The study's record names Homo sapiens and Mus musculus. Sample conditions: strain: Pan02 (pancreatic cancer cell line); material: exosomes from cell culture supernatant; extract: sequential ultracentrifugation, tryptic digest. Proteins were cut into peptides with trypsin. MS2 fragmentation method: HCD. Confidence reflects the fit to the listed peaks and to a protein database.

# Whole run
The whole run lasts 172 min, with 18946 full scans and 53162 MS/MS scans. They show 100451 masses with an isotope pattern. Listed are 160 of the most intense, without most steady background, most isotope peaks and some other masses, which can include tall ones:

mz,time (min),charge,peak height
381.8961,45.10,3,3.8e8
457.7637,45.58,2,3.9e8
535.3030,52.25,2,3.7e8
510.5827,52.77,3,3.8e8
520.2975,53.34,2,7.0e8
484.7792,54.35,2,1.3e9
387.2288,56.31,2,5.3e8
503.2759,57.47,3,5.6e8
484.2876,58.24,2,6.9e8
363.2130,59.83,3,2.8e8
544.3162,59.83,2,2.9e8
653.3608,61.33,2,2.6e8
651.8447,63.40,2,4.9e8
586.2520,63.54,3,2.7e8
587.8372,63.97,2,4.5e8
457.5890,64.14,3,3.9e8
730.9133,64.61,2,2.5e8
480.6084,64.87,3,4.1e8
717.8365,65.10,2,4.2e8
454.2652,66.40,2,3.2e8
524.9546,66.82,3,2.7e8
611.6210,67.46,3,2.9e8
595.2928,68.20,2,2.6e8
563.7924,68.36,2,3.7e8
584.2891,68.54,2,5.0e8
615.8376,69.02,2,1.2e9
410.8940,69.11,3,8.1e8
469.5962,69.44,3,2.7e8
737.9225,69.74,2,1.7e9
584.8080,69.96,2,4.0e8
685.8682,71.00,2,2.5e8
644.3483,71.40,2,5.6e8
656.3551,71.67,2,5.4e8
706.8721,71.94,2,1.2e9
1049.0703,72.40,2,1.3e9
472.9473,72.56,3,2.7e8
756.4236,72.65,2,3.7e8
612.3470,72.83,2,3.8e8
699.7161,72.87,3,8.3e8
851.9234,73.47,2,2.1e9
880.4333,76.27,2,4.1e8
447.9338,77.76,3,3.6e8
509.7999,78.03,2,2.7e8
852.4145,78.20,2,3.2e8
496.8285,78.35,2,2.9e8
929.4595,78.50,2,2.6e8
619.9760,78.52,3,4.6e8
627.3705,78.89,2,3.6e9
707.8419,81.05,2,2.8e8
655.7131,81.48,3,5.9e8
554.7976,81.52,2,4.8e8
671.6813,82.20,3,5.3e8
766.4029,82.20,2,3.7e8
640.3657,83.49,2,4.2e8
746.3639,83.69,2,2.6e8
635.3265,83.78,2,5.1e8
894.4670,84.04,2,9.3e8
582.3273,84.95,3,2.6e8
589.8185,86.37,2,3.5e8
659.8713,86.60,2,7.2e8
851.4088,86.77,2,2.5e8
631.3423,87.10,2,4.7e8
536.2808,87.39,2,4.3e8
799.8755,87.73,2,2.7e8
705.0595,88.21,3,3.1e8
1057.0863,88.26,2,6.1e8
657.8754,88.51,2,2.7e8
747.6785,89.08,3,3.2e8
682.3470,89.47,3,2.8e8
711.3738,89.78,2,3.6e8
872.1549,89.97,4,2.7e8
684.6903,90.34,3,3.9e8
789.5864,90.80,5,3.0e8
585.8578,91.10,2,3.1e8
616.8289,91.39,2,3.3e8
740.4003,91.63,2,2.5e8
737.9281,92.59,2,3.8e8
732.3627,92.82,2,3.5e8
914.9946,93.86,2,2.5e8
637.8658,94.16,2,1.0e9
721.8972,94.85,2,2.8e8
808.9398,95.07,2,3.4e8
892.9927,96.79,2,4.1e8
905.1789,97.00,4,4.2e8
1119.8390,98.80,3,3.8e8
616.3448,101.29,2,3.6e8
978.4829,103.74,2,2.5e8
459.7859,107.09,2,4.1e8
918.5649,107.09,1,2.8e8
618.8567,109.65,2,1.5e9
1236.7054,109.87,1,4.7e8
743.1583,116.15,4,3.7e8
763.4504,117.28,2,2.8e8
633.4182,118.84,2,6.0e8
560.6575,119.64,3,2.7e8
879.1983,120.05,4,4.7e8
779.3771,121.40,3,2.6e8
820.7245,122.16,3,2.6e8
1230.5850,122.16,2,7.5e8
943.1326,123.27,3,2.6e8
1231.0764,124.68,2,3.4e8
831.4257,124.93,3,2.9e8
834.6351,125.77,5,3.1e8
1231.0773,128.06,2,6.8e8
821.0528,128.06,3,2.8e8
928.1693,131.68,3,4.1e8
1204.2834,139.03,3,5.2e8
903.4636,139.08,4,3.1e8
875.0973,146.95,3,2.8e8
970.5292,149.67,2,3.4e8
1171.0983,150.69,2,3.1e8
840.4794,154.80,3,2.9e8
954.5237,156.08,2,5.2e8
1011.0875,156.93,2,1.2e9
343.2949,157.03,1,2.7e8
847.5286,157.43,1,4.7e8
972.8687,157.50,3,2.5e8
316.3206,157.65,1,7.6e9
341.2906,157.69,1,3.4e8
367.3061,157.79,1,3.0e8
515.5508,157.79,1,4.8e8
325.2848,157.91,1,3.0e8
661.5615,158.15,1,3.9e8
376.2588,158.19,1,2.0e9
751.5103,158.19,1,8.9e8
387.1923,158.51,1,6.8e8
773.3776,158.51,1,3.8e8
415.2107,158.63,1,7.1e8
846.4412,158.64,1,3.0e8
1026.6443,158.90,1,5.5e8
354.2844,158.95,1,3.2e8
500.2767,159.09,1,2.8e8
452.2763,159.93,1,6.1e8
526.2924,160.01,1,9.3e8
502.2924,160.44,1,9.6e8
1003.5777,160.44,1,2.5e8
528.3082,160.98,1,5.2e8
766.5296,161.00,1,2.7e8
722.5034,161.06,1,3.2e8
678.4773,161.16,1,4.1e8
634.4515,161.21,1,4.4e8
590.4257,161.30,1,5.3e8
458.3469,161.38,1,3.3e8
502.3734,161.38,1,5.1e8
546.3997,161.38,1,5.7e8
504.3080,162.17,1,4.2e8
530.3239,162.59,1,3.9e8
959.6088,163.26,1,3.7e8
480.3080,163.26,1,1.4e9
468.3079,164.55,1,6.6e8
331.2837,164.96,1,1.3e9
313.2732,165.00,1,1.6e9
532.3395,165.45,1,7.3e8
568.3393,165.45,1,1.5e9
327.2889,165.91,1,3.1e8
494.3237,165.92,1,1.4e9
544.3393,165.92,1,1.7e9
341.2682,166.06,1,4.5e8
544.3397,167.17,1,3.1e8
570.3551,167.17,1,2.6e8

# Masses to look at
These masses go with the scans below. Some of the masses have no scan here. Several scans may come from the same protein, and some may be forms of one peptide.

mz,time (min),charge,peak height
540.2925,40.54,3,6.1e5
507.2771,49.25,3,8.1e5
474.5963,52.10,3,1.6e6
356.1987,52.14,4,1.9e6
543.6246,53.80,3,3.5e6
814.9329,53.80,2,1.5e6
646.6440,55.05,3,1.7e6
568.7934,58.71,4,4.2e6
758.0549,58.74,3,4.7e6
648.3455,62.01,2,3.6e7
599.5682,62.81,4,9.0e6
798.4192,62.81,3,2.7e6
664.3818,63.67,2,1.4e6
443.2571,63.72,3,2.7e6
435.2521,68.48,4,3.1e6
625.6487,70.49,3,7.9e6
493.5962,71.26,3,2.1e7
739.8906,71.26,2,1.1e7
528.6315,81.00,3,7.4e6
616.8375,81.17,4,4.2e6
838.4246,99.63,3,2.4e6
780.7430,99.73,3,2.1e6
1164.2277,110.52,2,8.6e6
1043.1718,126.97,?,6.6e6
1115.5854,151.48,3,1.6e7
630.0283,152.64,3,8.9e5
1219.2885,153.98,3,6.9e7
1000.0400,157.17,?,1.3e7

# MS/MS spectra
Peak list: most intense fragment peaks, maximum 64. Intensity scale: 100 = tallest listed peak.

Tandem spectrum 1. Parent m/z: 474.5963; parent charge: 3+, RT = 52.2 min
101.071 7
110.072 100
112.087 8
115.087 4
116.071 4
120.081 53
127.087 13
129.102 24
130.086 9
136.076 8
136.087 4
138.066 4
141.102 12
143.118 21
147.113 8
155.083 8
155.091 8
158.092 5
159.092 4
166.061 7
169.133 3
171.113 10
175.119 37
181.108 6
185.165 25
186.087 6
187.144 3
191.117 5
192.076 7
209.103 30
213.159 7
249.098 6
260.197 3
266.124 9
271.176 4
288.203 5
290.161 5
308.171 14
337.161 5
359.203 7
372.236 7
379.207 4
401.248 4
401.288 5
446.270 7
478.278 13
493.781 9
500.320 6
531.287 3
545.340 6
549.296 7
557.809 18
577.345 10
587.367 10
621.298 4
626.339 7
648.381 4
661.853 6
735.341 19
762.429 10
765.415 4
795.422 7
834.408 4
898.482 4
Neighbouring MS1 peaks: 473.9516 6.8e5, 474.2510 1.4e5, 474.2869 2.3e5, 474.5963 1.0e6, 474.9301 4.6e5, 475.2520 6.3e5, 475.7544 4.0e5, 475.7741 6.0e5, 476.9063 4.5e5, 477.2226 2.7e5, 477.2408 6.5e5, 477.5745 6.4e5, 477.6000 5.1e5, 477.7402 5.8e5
Putative peptide: VAHQAGDRWLIR
ID confidence: 99%
From: Major vault protein (Mvp, Q9EQK5)
Ions assigned: [(101.07, "imm(Q)"), (110.07, "imm(H)"), (112.09, "imm(R-17)"), (143.12, "a(2)"), (158.09, "y(1)-17"), (159.09, "imm(W)"), (171.11, "b(2)"), (175.12, "y(1)"), (181.11, "int(AH-28)"), (209.10, "int(AH)"), (266.12, "int(HQ)"), (271.18, "y(2)-17"), (288.20, "y(2)"), (290.16, "b(3)-18"), (308.17, "b(3)"), (337.16, "int(AHQ)"), (372.24, "y(5)^2"), (401.29, "y(3)"), (493.78, "y(8)^2"), (549.30, "y(9)-17^2"), (557.81, "y(9)^2"), (587.37, "y(4)"), (626.34, "y(10)^2"), (661.85, "y(11)^2"), (898.48, "y(7)-17")]

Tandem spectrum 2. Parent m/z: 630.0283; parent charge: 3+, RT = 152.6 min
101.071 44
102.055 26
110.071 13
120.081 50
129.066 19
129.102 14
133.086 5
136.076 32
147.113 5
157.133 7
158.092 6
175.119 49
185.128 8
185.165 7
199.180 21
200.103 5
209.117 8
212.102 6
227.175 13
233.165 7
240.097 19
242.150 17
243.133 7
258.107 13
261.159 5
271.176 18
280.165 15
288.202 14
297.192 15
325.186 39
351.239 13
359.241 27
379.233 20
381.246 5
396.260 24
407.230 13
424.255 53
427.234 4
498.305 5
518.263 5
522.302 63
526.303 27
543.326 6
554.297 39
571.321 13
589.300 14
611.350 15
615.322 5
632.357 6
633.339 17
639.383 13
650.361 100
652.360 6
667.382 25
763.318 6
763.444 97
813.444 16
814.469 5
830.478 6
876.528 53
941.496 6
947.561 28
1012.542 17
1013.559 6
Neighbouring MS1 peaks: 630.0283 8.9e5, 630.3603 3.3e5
Putative peptide: [+57.0215]-GPLVFLEQALIQYALR
ID confidence: 70%
From: Serine--tRNA ligase, cytoplasmic (Sars1, P26638), if the peptide is right
Ions assigned: [(101.07, "imm(Q)"), (102.06, "imm(E)"), (120.08, "imm(F)"), (136.08, "imm(Y)"), (157.13, "int(AL-28)"), (158.09, "y(1)-17"), (175.12, "y(1)"), (185.13, "int(AL)"), (199.18, "int(LI-28)"), (200.10, "int(QA)"), (212.10, "b(2)"), (227.18, "int(LI)"), (233.17, "int(FL-28)"), (240.10, "int(EQ-18)"), (242.15, "int(IQ)"), (243.13, "int(LE)"), (258.11, "int(EQ)"), (261.16, "int(FL)"), (271.18, "y(2)-17"), (288.20, "y(2)"), (297.19, "a(3)"), (325.19, "b(3)"), (359.24, "y(3)"), (396.26, "a(4)"), (424.26, "b(4)"), (518.26, "int(FLEQ)"), (522.30, "y(4)"), (543.33, "a(5)"), (571.32, "b(5)"), (633.34, "y(5)-17"), (650.36, "y(5)"), (763.44, "y(6)"), (813.44, "b(7)"), (830.48, "y(14)-17^2"), (876.53, "y(7)"), (941.50, "b(8)"), (947.56, "y(8)"), (1012.54, "b(9)")]

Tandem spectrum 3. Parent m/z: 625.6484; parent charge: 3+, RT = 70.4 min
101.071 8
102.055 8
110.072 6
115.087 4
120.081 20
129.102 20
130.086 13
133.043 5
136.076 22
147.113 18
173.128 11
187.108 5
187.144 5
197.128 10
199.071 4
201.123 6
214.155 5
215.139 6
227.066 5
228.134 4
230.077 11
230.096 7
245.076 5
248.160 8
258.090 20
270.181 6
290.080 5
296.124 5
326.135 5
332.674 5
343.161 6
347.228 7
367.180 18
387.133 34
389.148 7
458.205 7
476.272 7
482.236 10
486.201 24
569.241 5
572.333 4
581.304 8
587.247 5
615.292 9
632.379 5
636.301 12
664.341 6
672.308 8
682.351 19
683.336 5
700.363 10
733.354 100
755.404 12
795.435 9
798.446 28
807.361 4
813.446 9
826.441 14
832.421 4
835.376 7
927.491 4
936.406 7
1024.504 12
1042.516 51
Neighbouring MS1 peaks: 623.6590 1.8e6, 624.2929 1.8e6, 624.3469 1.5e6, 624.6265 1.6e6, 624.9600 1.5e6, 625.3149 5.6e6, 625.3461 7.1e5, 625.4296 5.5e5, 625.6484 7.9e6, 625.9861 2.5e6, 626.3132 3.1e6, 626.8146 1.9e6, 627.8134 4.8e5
Putative peptide: LRQLEDAIEDC[+57.0215]TNAVK
ID confidence: 90%
From: DnaJ homolog subfamily C member 7 (Dnajc7, Q9QYI3)
Ions assigned: [(101.07, "imm(Q)"), (102.06, "imm(E)"), (129.10, "y(1)-18"), (130.09, "y(1)-17"), (133.04, "imm(C(cam))"), (147.11, "y(1)"), (672.31, "b(11)^2"), (755.40, "b(6)"), (798.45, "a(7)"), (807.36, "y(7)"), (826.44, "b(7)"), (936.41, "y(8)")]
Probable co-eluting peptide: EDVRVTLNDVPC[+57.0215]EVTK, charge 3, m/z 625.32; its peaks: b(2) 245.08, y(2) 248.16, y(3) 347.23, y(4) 476.27, y(5) 636.30, b(6) 700.36, y(6) 733.35, b(7) 813.45, y(7) 832.42, b(8) 927.49, b(9) 1042.52

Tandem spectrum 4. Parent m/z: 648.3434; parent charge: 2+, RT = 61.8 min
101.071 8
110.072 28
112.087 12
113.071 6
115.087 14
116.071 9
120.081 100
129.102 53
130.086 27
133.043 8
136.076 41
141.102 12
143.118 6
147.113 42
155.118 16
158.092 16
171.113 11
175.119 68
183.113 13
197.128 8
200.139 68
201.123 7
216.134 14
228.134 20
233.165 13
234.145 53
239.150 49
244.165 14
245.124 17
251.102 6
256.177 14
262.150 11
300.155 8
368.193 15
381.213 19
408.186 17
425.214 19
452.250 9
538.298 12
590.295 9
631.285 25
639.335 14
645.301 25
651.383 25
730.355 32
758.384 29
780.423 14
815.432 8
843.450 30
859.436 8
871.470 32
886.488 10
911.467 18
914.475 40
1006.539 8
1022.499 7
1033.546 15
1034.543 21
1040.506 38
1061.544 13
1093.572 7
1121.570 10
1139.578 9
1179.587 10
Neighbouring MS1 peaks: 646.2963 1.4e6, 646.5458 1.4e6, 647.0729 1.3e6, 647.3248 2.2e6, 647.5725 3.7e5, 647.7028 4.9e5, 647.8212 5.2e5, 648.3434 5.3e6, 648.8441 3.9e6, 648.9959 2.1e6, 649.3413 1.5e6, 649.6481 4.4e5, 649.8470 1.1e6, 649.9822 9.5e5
Putative peptide: VREMELIYSR
ID confidence: 99%
From: Major vault protein (Mvp, Q9EQK5)
Ions assigned: [(112.09, "imm(R-17)"), (136.08, "imm(Y)"), (158.09, "y(1)-17"), (175.12, "y(1)"), (239.15, "b(2)-17"), (245.12, "y(2)-17"), (256.18, "b(2)"), (262.15, "y(2)"), (368.19, "b(3)-17"), (408.19, "y(3)-17"), (425.21, "y(3)"), (538.30, "y(4)"), (590.30, "y(9)-17^2"), (639.34, "p-18^2"), (645.30, "b(5)"), (651.38, "y(5)"), (758.38, "b(6)"), (780.42, "y(6)"), (871.47, "b(7)"), (911.47, "y(7)"), (1022.50, "y(8)-18"), (1040.51, "y(8)"), (1093.57, "a(9)"), (1121.57, "b(9)"), (1179.59, "y(9)-17")]

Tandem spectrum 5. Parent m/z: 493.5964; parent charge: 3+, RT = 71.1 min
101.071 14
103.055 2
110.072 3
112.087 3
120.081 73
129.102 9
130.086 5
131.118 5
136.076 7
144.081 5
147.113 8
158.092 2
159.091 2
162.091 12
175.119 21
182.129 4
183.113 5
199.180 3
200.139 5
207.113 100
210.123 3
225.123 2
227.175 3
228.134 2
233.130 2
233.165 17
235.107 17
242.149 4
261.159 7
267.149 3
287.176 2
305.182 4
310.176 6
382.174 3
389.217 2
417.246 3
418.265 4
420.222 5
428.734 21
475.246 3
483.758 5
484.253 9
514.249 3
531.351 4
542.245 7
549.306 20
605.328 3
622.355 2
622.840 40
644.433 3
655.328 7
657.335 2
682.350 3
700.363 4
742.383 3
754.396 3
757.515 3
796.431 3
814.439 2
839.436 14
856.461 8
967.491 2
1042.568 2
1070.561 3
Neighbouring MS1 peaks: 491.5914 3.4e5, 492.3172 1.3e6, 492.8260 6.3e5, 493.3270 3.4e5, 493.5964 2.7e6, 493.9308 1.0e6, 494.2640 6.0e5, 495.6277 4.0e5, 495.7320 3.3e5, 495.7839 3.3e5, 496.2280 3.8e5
Putative peptide: SFFLQPGERLER
ID confidence: 99%
From: Major vault protein (Mvp, Q9EQK5)
Ions assigned: [(101.07, "imm(Q)"), (112.09, "imm(R-17)"), (120.08, "imm(F)"), (158.09, "y(1)-17"), (175.12, "y(1)"), (207.11, "a(2)"), (233.17, "int(FL-28)"), (235.11, "b(2)"), (242.15, "int(LQ)"), (261.16, "int(FL)"), (287.18, "y(4)^2"), (382.17, "b(3)"), (389.22, "int(FLQ)"), (417.25, "y(3)"), (420.22, "y(7)-17^2"), (428.73, "y(7)^2"), (483.76, "y(8)-18^2"), (484.25, "y(8)-17^2"), (549.31, "y(9)^2"), (622.84, "y(10)^2"), (682.35, "int(PGERLE)"), (742.38, "y(6)-17"), (839.44, "y(7)-17"), (856.46, "y(7)"), (967.49, "y(8)-17")]

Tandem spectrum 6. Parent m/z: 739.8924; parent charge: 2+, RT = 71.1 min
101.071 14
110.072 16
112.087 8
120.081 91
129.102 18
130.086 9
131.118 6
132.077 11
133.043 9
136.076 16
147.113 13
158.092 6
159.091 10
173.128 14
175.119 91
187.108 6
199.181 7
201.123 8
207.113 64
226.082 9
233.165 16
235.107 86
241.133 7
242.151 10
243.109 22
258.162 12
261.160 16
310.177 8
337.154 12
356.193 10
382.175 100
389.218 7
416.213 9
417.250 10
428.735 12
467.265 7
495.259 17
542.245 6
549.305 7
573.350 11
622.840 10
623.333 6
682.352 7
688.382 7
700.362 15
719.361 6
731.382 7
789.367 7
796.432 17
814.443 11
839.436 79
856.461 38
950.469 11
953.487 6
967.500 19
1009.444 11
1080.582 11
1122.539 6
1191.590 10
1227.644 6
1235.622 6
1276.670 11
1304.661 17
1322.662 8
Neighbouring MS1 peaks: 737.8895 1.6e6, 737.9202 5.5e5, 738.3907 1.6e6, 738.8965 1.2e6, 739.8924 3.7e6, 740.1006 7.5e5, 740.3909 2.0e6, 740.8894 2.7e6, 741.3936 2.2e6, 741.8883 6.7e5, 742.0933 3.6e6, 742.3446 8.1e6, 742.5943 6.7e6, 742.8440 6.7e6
The same neutral mass as scan 5, in a different charge state and at about the same time. The peaks in common include scan 5's b(2), b(3), y(1), y(3), y(7), y(7)^2, y(9)^2 and y(10)^2.
Putative peptide: SFFLQPGERLER
ID confidence: 99%
From: Major vault protein (Mvp, Q9EQK5)
Ions assigned: [(101.07, "imm(Q)"), (112.09, "imm(R-17)"), (120.08, "imm(F)"), (158.09, "y(1)-17"), (175.12, "y(1)"), (207.11, "a(2)"), (233.17, "int(FL-28)"), (235.11, "b(2)"), (242.15, "int(LQ)"), (261.16, "int(FL)"), (382.18, "b(3)"), (389.22, "int(FLQ)"), (417.25, "y(3)"), (428.74, "y(7)^2"), (467.27, "a(4)"), (495.26, "b(4)"), (549.31, "y(9)^2"), (573.35, "y(4)"), (622.84, "y(10)^2"), (682.35, "int(PGERLE)"), (731.38, "p-17^2"), (839.44, "y(7)-17"), (856.46, "y(7)"), (967.50, "y(8)-17"), (1080.58, "y(9)-17"), (1227.64, "y(10)-17"), (1276.67, "a(11)"), (1304.66, "b(11)")]

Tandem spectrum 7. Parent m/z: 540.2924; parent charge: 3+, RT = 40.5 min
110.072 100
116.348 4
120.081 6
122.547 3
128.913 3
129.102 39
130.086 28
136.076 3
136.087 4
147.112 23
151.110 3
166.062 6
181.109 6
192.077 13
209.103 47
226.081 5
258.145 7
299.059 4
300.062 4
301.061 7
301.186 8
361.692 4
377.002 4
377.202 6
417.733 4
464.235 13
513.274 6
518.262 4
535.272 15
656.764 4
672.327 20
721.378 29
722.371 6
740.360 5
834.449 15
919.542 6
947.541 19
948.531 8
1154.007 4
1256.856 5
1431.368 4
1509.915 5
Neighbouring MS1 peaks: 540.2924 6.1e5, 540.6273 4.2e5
Putative peptide: AHIRQDLIHASTEK
ID confidence: 99%
From: F-actin-uncapping protein LRRC16A (Carmil1, Q6EDY6)
Ions assigned: [(110.07, "imm(H)"), (129.10, "y(1)-18"), (130.09, "y(1)-17"), (147.11, "y(1)"), (181.11, "a(2)"), (209.10, "b(2)"), (258.15, "y(2)-18"), (377.20, "y(3)"), (417.73, "b(7)^2"), (464.24, "y(4)"), (513.27, "int(IRQD)"), (535.27, "y(5)"), (672.33, "y(6)"), (721.38, "b(6)"), (834.45, "b(7)"), (919.54, "a(8)"), (947.54, "b(8)")]

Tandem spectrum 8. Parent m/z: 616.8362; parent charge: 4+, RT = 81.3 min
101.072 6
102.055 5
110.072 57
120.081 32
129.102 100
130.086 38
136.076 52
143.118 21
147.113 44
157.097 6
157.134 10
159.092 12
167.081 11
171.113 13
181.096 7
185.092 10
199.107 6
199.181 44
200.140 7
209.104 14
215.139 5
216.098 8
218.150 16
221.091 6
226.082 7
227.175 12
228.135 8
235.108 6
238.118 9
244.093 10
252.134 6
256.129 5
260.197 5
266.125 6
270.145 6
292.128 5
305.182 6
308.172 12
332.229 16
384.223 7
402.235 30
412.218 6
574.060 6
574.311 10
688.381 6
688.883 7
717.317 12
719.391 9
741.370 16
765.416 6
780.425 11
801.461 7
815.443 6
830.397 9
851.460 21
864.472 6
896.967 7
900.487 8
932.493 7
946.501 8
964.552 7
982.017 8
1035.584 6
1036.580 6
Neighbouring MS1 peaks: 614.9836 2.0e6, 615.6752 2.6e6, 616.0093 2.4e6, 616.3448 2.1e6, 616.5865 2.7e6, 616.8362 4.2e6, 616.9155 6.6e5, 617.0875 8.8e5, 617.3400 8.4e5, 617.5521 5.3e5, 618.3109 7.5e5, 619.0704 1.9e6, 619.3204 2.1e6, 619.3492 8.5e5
Putative peptide: VAHQAGDRWLIRGPLEYVPSAK via the M+1 peak
ID confidence: 90%
From: Major vault protein (Mvp, Q9EQK5)
Ions assigned: [(101.07, "imm(Q)"), (102.06, "imm(E)"), (110.07, "imm(H)"), (129.10, "y(1)-18"), (130.09, "y(1)-17"), (136.08, "imm(Y)"), (143.12, "a(2)"), (147.11, "y(1)"), (159.09, "imm(W)"), (171.11, "b(2)"), (200.14, "y(2)-18"), (218.15, "y(2)"), (238.12, "int(PSA-18)"), (244.09, "int(AGD)"), (256.13, "int(PSA)"), (305.18, "y(3)"), (308.17, "b(3)"), (384.22, "y(4)-18"), (402.24, "y(4)"), (574.06, "y(20)^4"), (574.31, "y(20)^4 isotope"), (719.39, "y(19)^3"), (900.49, "b(16)^2"), (982.02, "b(17)^2")]

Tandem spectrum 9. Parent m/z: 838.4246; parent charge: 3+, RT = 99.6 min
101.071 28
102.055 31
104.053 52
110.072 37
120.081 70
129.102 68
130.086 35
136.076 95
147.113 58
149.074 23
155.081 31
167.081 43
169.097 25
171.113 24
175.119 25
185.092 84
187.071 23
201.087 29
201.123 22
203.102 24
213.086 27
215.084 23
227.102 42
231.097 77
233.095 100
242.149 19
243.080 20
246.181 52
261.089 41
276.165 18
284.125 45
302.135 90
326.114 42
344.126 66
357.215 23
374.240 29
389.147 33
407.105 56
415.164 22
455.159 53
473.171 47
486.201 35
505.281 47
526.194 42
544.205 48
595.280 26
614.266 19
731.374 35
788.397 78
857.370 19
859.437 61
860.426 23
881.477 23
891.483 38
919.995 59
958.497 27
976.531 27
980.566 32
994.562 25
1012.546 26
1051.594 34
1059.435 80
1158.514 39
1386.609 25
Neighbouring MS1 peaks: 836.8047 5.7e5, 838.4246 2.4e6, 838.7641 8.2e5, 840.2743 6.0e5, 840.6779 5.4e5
Putative peptide: EMTEALGPGTIRDLAVAGPEMQVK
ID confidence: 99%
From: Major vault protein (Mvp, Q9EQK5)
Ions assigned: [(101.07, "imm(Q)"), (102.06, "a(1)"), (104.05, "imm(M)"), (129.10, "y(1)-18"), (130.09, "y(1)-17"), (147.11, "y(1)"), (233.10, "a(2)"), (242.15, "int(ALG)"), (243.08, "b(2)-18"), (246.18, "y(2)"), (261.09, "b(2)"), (284.13, "int(GPE)"), (302.14, "int(TEA)"), (344.13, "b(3)-18"), (357.22, "y(3)-17"), (374.24, "y(3)"), (389.15, "int(EMQ)"), (415.16, "int(GPEM)"), (473.17, "b(4)-18"), (486.20, "int(PEMQ)"), (505.28, "y(4)"), (544.21, "b(5)-18"), (731.37, "y(6)"), (788.40, "y(7)"), (859.44, "y(8)"), (891.48, "y(17)^2"), (920.00, "y(18)^2"), (958.50, "y(9)"), (976.53, "y(19)^2")]

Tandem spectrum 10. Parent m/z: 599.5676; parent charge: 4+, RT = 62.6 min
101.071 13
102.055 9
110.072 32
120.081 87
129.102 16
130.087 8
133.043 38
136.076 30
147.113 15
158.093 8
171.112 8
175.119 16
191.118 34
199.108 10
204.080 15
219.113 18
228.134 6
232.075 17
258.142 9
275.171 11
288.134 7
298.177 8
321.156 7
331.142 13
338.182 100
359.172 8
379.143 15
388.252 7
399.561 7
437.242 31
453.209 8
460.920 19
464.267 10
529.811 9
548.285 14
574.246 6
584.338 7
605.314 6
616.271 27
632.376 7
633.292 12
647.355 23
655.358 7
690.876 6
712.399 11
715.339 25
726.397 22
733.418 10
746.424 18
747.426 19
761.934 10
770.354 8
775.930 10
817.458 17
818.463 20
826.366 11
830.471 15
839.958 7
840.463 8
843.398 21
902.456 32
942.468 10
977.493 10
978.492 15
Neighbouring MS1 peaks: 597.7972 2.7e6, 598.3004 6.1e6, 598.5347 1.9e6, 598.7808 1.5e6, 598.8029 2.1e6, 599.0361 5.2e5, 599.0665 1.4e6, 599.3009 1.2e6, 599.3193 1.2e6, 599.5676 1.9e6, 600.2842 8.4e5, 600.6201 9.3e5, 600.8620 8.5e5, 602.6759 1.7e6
Putative peptide: TRVVSYRVPHNAAVQVYDYR via the M+2 peak
ID confidence: 99%
From: Major vault protein (Mvp, Q9EQK5)
Ions assigned: [(101.07, "imm(Q)"), (110.07, "imm(H)"), (136.08, "imm(Y)"), (158.09, "y(1)-17"), (175.12, "y(1)"), (321.16, "y(2)-17"), (338.18, "y(2)"), (437.24, "b(11)^3"), (453.21, "y(3)"), (460.92, "b(12)^3"), (529.81, "b(9)^2"), (616.27, "y(4)"), (655.36, "b(11)^2"), (690.88, "b(12)^2"), (715.34, "y(5)"), (726.40, "b(13)^2"), (775.93, "b(14)^2"), (826.37, "y(6)-17"), (839.96, "b(15)^2"), (840.46, "b(15)^2 isotope"), (843.40, "y(6)"), (942.47, "y(7)")]

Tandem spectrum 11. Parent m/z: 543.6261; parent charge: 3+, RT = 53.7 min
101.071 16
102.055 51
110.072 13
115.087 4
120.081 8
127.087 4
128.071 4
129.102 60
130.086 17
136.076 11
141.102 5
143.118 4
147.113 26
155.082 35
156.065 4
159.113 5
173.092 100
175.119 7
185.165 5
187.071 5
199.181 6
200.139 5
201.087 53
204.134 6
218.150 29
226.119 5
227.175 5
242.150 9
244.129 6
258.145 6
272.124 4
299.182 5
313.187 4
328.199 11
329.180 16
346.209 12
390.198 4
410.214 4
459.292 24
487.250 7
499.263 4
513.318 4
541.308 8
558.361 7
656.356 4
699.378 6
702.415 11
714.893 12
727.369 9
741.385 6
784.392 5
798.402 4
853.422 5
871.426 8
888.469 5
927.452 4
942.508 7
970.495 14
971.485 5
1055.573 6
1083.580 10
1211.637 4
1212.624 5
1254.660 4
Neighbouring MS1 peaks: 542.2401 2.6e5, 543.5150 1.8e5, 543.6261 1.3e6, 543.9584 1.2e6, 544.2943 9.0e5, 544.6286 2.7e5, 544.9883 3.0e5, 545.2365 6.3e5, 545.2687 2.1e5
Putative peptide: AEAARIEGEGSVLQAK
ID confidence: 99%
From: Major vault protein (Mvp, Q9EQK5)
Ions assigned: [(101.07, "imm(Q)"), (102.06, "imm(E)"), (129.10, "y(1)-18"), (130.09, "y(1)-17"), (147.11, "y(1)"), (173.09, "a(2)"), (187.07, "int(EG)"), (200.14, "y(2)-18"), (201.09, "b(2)"), (218.15, "y(2)"), (242.15, "int(LQ)"), (244.13, "a(3)"), (272.12, "b(3)"), (299.18, "int(AAR)"), (313.19, "int(LQA)"), (328.20, "y(3)-18"), (329.18, "y(3)-17"), (346.21, "y(3)"), (459.29, "y(4)"), (499.26, "b(5)"), (558.36, "y(5)"), (702.42, "y(7)"), (714.89, "y(14)^2"), (741.39, "b(7)"), (798.40, "b(8)"), (888.47, "y(9)"), (927.45, "b(9)")]

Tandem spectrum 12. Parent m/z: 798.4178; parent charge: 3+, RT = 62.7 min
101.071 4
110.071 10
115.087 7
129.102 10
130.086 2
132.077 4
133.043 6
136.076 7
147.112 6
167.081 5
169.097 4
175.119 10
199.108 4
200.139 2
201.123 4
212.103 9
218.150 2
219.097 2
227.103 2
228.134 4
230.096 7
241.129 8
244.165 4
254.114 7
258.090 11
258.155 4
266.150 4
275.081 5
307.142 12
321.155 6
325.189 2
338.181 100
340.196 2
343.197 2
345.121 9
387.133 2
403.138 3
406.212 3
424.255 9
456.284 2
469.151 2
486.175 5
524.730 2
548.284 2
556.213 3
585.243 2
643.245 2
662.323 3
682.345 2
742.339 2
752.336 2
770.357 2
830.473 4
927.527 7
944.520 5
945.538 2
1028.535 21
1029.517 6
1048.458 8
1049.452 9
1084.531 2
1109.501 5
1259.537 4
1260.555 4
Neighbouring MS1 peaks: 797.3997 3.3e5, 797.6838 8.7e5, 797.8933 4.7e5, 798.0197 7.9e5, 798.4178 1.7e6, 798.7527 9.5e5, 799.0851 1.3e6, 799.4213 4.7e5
Putative peptide: TRVVSYRVPHNAAVQVYDYR
ID confidence: 90%
From: Major vault protein (Mvp, Q9EQK5)
Ions assigned: [(101.07, "imm(Q)"), (110.07, "imm(H)"), (136.08, "imm(Y)"), (175.12, "y(1)"), (200.14, "int(VQ-28)"), (228.13, "int(VQ)"), (241.13, "b(2)-17"), (258.16, "b(2)"), (321.16, "y(2)-17"), (338.18, "y(2)"), (340.20, "b(3)-17"), (456.28, "b(4)"), (944.52, "b(8)-17"), (1028.54, "b(18)^2"), (1084.53, "y(9)")]

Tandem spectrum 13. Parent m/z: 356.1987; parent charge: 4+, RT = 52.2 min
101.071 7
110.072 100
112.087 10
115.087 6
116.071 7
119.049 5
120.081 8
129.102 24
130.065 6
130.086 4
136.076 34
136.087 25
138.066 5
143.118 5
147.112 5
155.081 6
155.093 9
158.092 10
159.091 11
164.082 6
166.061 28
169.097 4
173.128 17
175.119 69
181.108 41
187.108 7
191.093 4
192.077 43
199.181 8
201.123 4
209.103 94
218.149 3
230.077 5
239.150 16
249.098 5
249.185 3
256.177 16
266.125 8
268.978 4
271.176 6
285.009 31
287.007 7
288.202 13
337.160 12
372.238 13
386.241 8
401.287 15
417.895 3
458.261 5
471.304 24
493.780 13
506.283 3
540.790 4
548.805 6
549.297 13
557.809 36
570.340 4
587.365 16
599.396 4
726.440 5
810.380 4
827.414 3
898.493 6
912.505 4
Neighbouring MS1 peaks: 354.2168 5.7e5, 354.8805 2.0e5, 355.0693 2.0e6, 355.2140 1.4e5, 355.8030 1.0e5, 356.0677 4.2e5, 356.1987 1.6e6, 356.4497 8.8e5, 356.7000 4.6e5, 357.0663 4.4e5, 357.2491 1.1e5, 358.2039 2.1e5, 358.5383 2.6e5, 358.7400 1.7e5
The same neutral mass as scan 1, at another charge and at about the same time. The peaks in common include scan 1's y(1), y(2), y(3), y(4), y(5)^2, y(8)^2 and y(9)^2.
Putative peptide: VAHQAGDRWLIR
ID confidence: 99%
From: Major vault protein (Mvp, Q9EQK5)
Ions assigned: [(101.07, "imm(Q)"), (110.07, "imm(H)"), (112.09, "imm(R-17)"), (143.12, "a(2)"), (158.09, "y(1)-17"), (159.09, "imm(W)"), (175.12, "y(1)"), (271.18, "y(2)-17"), (288.20, "y(2)"), (337.16, "int(AHQ)"), (372.24, "y(5)^2"), (401.29, "y(3)"), (417.90, "y(10)^3"), (458.26, "y(7)^2"), (493.78, "y(8)^2"), (548.81, "y(9)-18^2"), (549.30, "y(9)-17^2"), (557.81, "y(9)^2"), (570.34, "y(4)-17"), (587.37, "y(4)"), (726.44, "y(5)-17"), (898.49, "y(7)-17")]

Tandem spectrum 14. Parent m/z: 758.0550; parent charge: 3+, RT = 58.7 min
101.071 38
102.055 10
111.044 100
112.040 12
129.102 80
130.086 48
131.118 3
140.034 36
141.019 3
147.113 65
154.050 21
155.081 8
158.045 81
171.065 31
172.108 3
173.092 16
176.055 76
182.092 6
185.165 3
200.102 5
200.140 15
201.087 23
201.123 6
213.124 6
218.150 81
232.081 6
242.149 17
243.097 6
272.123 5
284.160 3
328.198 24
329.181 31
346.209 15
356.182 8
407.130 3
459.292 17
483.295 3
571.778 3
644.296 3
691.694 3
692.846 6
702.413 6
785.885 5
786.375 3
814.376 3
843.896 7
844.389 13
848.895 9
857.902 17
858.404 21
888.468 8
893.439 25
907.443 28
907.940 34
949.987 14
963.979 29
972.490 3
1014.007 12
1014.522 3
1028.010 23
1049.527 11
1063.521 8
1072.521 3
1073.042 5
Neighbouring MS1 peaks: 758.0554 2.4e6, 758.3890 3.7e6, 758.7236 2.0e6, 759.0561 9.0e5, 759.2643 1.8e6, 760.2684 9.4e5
Compared with scan 11, the neutral mass is about 643.29 Da heavier. The peaks in common include scan 11's b(2), b(3), y(1), y(2), y(3), y(4), y(7) and y(9).
Putative peptide: AEAESRAEAARIEGEGSVLQAK
ID confidence: 99%
From: Major vault protein (Mvp, Q9EQK5)
Ions assigned: [(101.07, "imm(Q)"), (102.06, "imm(E)"), (129.10, "y(1)-18"), (130.09, "y(1)-17"), (147.11, "y(1)"), (173.09, "a(2)"), (200.14, "y(2)-18"), (201.09, "b(2)"), (201.12, "y(2)-17"), (218.15, "y(2)"), (272.12, "b(3)"), (328.20, "y(3)-18"), (329.18, "y(3)-17"), (346.21, "y(3)"), (459.29, "y(4)"), (571.78, "b(11)^2"), (644.30, "b(6)"), (692.85, "b(13)^2"), (702.41, "y(7)"), (785.89, "b(15)^2"), (814.38, "b(16)^2"), (844.39, "b(8)"), (848.90, "b(17)-18^2"), (857.90, "b(17)^2"), (858.40, "b(17)^2 isotope"), (888.47, "y(9)"), (907.44, "b(18)^2"), (907.94, "b(18)^2 isotope"), (963.98, "b(19)^2"), (1028.01, "b(20)^2"), (1063.52, "b(21)^2")]

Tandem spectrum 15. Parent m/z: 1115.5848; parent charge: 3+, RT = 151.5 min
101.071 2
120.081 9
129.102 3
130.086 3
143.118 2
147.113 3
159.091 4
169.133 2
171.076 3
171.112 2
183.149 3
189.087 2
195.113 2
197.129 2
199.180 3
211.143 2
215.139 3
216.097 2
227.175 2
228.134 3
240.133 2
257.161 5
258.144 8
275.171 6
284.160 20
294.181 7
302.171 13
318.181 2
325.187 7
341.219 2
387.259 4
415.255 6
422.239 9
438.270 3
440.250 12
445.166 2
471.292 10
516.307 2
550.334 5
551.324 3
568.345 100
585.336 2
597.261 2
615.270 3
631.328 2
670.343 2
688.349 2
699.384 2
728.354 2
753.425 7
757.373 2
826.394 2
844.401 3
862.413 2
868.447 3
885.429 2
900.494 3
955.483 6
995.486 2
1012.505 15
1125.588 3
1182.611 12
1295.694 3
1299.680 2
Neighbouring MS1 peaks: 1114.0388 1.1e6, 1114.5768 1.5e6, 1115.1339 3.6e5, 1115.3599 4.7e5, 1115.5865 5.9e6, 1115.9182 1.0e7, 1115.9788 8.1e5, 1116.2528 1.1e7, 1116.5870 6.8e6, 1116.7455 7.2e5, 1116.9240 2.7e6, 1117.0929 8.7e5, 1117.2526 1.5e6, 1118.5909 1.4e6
Putative peptide: STLITDGSSPINLFNTAFGLLGLGSDGQPPVQK
ID confidence: 99%
From: Major vault protein (Mvp, Q9EQK5)
Ions assigned: [(101.07, "imm(Q)"), (120.08, "imm(F)"), (129.10, "y(1)-18"), (130.09, "y(1)-17"), (143.12, "int(GL-28)"), (147.11, "y(1)"), (169.13, "int(PV-28)"), (171.08, "b(2)-18"), (171.11, "int(GL)"), (183.15, "int(PI-28)"), (189.09, "b(2)"), (195.11, "int(PP)"), (197.13, "int(PV)"), (199.18, "int(LI-28)"), (211.14, "int(PI)"), (215.14, "int(TL)"), (216.10, "int(NT)"), (227.18, "int(LI)"), (228.13, "int(IN)"), (257.16, "y(2)-18"), (258.14, "y(2)-17"), (275.17, "y(2)"), (284.16, "b(3)-18"), (294.18, "int(PPV)"), (302.17, "b(3)"), (318.18, "int(FGL)"), (325.19, "int(PIN)"), (341.22, "int(INL)"), (387.26, "a(4)"), (415.26, "b(4)"), (422.24, "int(QPPV)"), (438.27, "int(PINL)"), (471.29, "y(4)"), (516.31, "b(5)"), (568.35, "y(5)"), (585.34, "int(PINLF)"), (631.33, "b(6)"), (670.34, "b(7)-18"), (688.35, "b(7)"), (699.38, "int(PINLFN)"), (753.43, "y(7)"), (757.37, "b(8)-18"), (844.40, "b(9)-18"), (862.41, "b(9)"), (868.45, "y(8)"), (955.48, "y(9)"), (995.49, "y(10)-17"), (1012.51, "y(10)"), (1125.59, "y(11)"), (1182.61, "y(12)"), (1295.69, "y(13)"), (1299.68, "b(13)")]

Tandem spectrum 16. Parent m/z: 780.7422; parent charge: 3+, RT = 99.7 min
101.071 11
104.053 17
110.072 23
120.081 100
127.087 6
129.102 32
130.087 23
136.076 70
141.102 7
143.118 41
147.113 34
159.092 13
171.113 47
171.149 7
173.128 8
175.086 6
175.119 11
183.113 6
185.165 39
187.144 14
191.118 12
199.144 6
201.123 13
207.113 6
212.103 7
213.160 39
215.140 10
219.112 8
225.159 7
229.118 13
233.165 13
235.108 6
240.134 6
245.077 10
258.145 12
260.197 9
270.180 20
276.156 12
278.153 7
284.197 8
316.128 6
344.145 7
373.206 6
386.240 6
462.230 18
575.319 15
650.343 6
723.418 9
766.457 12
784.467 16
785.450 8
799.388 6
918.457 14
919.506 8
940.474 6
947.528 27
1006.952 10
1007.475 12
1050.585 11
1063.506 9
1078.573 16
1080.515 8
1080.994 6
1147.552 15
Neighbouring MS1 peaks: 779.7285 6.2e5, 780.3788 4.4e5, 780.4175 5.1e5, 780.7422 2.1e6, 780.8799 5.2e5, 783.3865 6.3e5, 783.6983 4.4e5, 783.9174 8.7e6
Putative peptide: VRAVIGSTYMLTQDEVLWEK via the M+2 peak
ID confidence: 90%
From: Major vault protein (Mvp, Q9EQK5)
Ions assigned: [(101.07, "imm(Q)"), (104.05, "imm(M)"), (120.08, "b(2)-17^2"), (129.10, "y(1)-18"), (130.09, "y(1)-17"), (136.08, "imm(Y)"), (143.12, "int(AV-28)"), (147.11, "y(1)"), (159.09, "imm(W)"), (171.11, "int(AV)"), (185.17, "int(VI-28)"), (187.14, "int(LT-28)"), (201.12, "int(EV-28)"), (213.16, "int(VI)"), (215.14, "int(LT)"), (229.12, "int(EV)"), (245.08, "int(DE)"), (258.15, "y(2)-18"), (270.18, "int(VIG)"), (276.16, "y(2)"), (284.20, "int(AVI)"), (316.13, "int(WE)"), (344.15, "int(DEV)"), (462.23, "y(3)"), (575.32, "y(4)"), (766.46, "b(8)-18"), (784.47, "b(8)"), (918.46, "y(7)"), (947.53, "b(9)"), (1078.57, "b(10)"), (1147.55, "y(9)")]

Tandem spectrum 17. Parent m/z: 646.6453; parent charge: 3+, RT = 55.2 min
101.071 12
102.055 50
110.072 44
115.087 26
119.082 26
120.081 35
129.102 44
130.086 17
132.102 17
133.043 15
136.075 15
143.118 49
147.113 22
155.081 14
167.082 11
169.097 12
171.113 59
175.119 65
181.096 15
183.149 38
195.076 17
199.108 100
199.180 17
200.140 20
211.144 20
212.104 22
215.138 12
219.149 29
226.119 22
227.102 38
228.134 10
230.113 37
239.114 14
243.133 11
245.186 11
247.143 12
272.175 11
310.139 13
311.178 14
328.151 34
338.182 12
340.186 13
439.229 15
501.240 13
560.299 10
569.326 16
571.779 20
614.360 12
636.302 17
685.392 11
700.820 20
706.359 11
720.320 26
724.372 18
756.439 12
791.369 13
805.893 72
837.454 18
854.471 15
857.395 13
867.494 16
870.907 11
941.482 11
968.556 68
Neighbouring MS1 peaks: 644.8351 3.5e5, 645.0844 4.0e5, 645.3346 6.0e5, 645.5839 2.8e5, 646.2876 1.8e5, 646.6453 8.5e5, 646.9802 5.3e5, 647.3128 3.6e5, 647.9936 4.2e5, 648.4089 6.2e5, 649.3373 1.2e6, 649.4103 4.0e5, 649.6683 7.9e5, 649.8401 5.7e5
Putative peptide: TPEPLEEGPAEEAGRAER
ID confidence: 90%
From: F-actin-uncapping protein LRRC16A (Carmil1, Q6EDY6)
Ions assigned: [(102.06, "imm(E)"), (171.11, "a(2)"), (175.12, "y(1)"), (181.10, "b(2)-18"), (199.11, "b(2)"), (226.12, "int(GPA)"), (310.14, "b(3)-18"), (328.15, "b(3)"), (340.19, "int(EPL)"), (571.78, "y(11)^2"), (636.30, "y(12)^2"), (700.82, "y(13)^2"), (805.89, "y(15)^2")]

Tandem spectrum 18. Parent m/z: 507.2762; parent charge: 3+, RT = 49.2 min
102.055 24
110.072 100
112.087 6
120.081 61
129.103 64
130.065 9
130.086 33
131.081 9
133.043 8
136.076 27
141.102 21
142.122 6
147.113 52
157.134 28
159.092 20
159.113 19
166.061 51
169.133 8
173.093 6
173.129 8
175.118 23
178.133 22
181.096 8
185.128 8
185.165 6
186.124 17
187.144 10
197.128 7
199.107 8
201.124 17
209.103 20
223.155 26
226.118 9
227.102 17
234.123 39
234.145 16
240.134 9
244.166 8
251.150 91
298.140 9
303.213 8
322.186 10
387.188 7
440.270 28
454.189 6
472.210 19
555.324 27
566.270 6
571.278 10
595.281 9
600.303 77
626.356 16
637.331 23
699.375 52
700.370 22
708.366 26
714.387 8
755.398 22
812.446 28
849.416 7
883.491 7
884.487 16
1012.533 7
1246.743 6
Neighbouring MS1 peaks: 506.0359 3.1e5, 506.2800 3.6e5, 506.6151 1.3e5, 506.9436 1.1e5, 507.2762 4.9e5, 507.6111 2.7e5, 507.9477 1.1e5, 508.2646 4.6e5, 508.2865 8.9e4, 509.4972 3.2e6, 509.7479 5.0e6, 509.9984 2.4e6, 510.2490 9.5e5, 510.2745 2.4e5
Putative peptide: LHASVEALVC[+57.0215]HRK
ID confidence: 99%
From: Sorting nexin-2 (Snx2, Q9CWK8)
Ions assigned: [(102.06, "imm(E)"), (110.07, "imm(H)"), (112.09, "imm(R-17)"), (129.10, "y(1)-18"), (130.09, "y(1)-17"), (133.04, "imm(C(cam))"), (147.11, "y(1)"), (157.13, "int(AL-28)"), (185.13, "int(AL)"), (209.10, "int(HA)"), (223.16, "a(2)"), (251.15, "b(2)"), (303.21, "y(2)"), (322.19, "b(3)"), (387.19, "int(ASVE)"), (440.27, "y(3)"), (600.30, "y(4)"), (637.33, "b(6)"), (699.38, "y(5)"), (708.37, "b(7)"), (883.49, "y(7)"), (1012.53, "y(8)")]

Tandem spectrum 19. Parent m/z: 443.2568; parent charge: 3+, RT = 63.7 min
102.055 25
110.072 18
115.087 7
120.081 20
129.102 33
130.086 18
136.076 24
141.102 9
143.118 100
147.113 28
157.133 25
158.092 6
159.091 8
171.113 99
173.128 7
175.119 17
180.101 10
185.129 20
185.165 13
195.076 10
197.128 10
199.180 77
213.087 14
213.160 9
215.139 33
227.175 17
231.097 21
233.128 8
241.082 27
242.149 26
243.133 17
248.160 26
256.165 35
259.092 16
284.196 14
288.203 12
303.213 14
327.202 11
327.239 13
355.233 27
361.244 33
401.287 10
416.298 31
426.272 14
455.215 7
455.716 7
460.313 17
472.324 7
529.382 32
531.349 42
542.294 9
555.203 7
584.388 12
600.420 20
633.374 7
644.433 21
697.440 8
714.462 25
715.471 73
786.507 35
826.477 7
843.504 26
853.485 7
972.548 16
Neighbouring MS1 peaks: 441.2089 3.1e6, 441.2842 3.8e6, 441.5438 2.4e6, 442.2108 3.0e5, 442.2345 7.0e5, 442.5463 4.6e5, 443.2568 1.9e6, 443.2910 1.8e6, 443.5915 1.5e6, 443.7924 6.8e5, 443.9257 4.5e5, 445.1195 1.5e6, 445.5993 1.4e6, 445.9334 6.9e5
Putative peptide: LLEEENALLRK
ID confidence: 99%
From: Zinc finger CCCH domain-containing protein 10 (Zc3h10, Q8R205)
Ions assigned: [(102.06, "imm(E)"), (129.10, "y(1)-18"), (130.09, "y(1)-17"), (147.11, "y(1)"), (199.18, "a(2)"), (227.18, "b(2)"), (303.21, "y(2)"), (416.30, "y(3)"), (529.38, "y(4)"), (542.29, "y(9)-18^2"), (600.42, "y(5)"), (697.44, "y(6)-17"), (714.46, "y(6)"), (826.48, "y(7)-17"), (843.50, "y(7)"), (972.55, "y(8)")]

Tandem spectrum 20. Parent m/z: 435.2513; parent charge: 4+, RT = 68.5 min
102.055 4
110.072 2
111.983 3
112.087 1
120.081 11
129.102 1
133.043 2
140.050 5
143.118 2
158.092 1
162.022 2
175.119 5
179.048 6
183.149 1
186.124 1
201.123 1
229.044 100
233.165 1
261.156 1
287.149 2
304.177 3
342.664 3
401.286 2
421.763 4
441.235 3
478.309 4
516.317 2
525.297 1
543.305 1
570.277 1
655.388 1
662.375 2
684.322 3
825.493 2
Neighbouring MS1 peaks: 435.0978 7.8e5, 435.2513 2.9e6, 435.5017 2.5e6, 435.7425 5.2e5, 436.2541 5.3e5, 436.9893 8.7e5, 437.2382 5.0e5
Putative peptide: FRHENVIGIRDILR
ID confidence: 99%
From: Mitogen-activated protein kinase 3 (Mapk3, Q63844)
Ions assigned: [(102.06, "imm(E)"), (110.07, "imm(H)"), (112.09, "imm(R-17)"), (120.08, "imm(F)"), (158.09, "y(1)-17"), (175.12, "y(1)"), (287.15, "b(2)-17"), (304.18, "b(2)"), (342.66, "b(5)^2"), (401.29, "y(3)"), (421.76, "y(7)^2"), (441.24, "b(3)"), (478.31, "y(8)^2"), (516.32, "y(4)"), (570.28, "b(4)"), (655.39, "y(5)-17"), (684.32, "b(5)"), (825.49, "y(7)-17")]

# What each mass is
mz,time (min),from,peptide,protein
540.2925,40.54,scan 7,AHIRQDLIHASTEK,Carmil1
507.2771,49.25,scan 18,LHASVEALVC[+57.0215]HRK,Snx2
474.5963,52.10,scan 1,VAHQAGDRWLIR,Mvp
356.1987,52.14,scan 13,VAHQAGDRWLIR,Mvp
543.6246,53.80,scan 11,AEAARIEGEGSVLQAK,Mvp
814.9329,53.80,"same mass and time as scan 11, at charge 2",AEAARIEGEGSVLQAK,Mvp
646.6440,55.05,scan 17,TPEPLEEGPAEEAGRAER,Carmil1
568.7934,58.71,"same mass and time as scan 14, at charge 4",AEAESRAEAARIEGEGSVLQAK,Mvp
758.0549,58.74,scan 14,AEAESRAEAARIEGEGSVLQAK,Mvp
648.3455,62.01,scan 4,VREMELIYSR,Mvp
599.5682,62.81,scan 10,TRVVSYRVPHNAAVQVYDYR via the M+2 peak,Mvp
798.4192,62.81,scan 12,TRVVSYRVPHNAAVQVYDYR,Mvp
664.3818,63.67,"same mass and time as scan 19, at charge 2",LLEEENALLRK,Zc3h10
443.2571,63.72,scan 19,LLEEENALLRK,Zc3h10
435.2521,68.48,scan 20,FRHENVIGIRDILR,Mapk3
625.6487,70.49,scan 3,LRQLEDAIEDC[+57.0215]TNAVK,Dnajc7
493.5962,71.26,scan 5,SFFLQPGERLER,Mvp
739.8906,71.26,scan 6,SFFLQPGERLER,Mvp
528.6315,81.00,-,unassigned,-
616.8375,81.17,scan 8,VAHQAGDRWLIRGPLEYVPSAK via the M+1 peak,Mvp
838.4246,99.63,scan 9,EMTEALGPGTIRDLAVAGPEMQVK,Mvp
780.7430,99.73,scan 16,VRAVIGSTYMLTQDEVLWEK via the M+2 peak,Mvp
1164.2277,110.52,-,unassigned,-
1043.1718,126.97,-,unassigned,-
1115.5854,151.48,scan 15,STLITDGSSPINLFNTAFGLLGLGSDGQPPVQK,Mvp
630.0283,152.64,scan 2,[+57.0215]-GPLVFLEQALIQYALR (uncertain),"Sars1, if the peptide is right"
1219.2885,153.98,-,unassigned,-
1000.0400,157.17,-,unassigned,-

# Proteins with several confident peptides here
- Scans 1, 4, 5, 6, 8, 9, 10, 11, 12, 13, 14, 15 and 16: 10 peptides of Major vault protein (Mvp, Q9EQK5). These scans cover residues 307-318, 349-370, 398-417, 455-474, 724-745, 765-774, 797-820 and 829-861 of its 861 residues.
- Scans 7 and 17: 2 peptides of F-actin-uncapping protein LRRC16A (Carmil1, Q6EDY6). These scans cover residues 801-814 and 1130-1147 of its 1374 residues.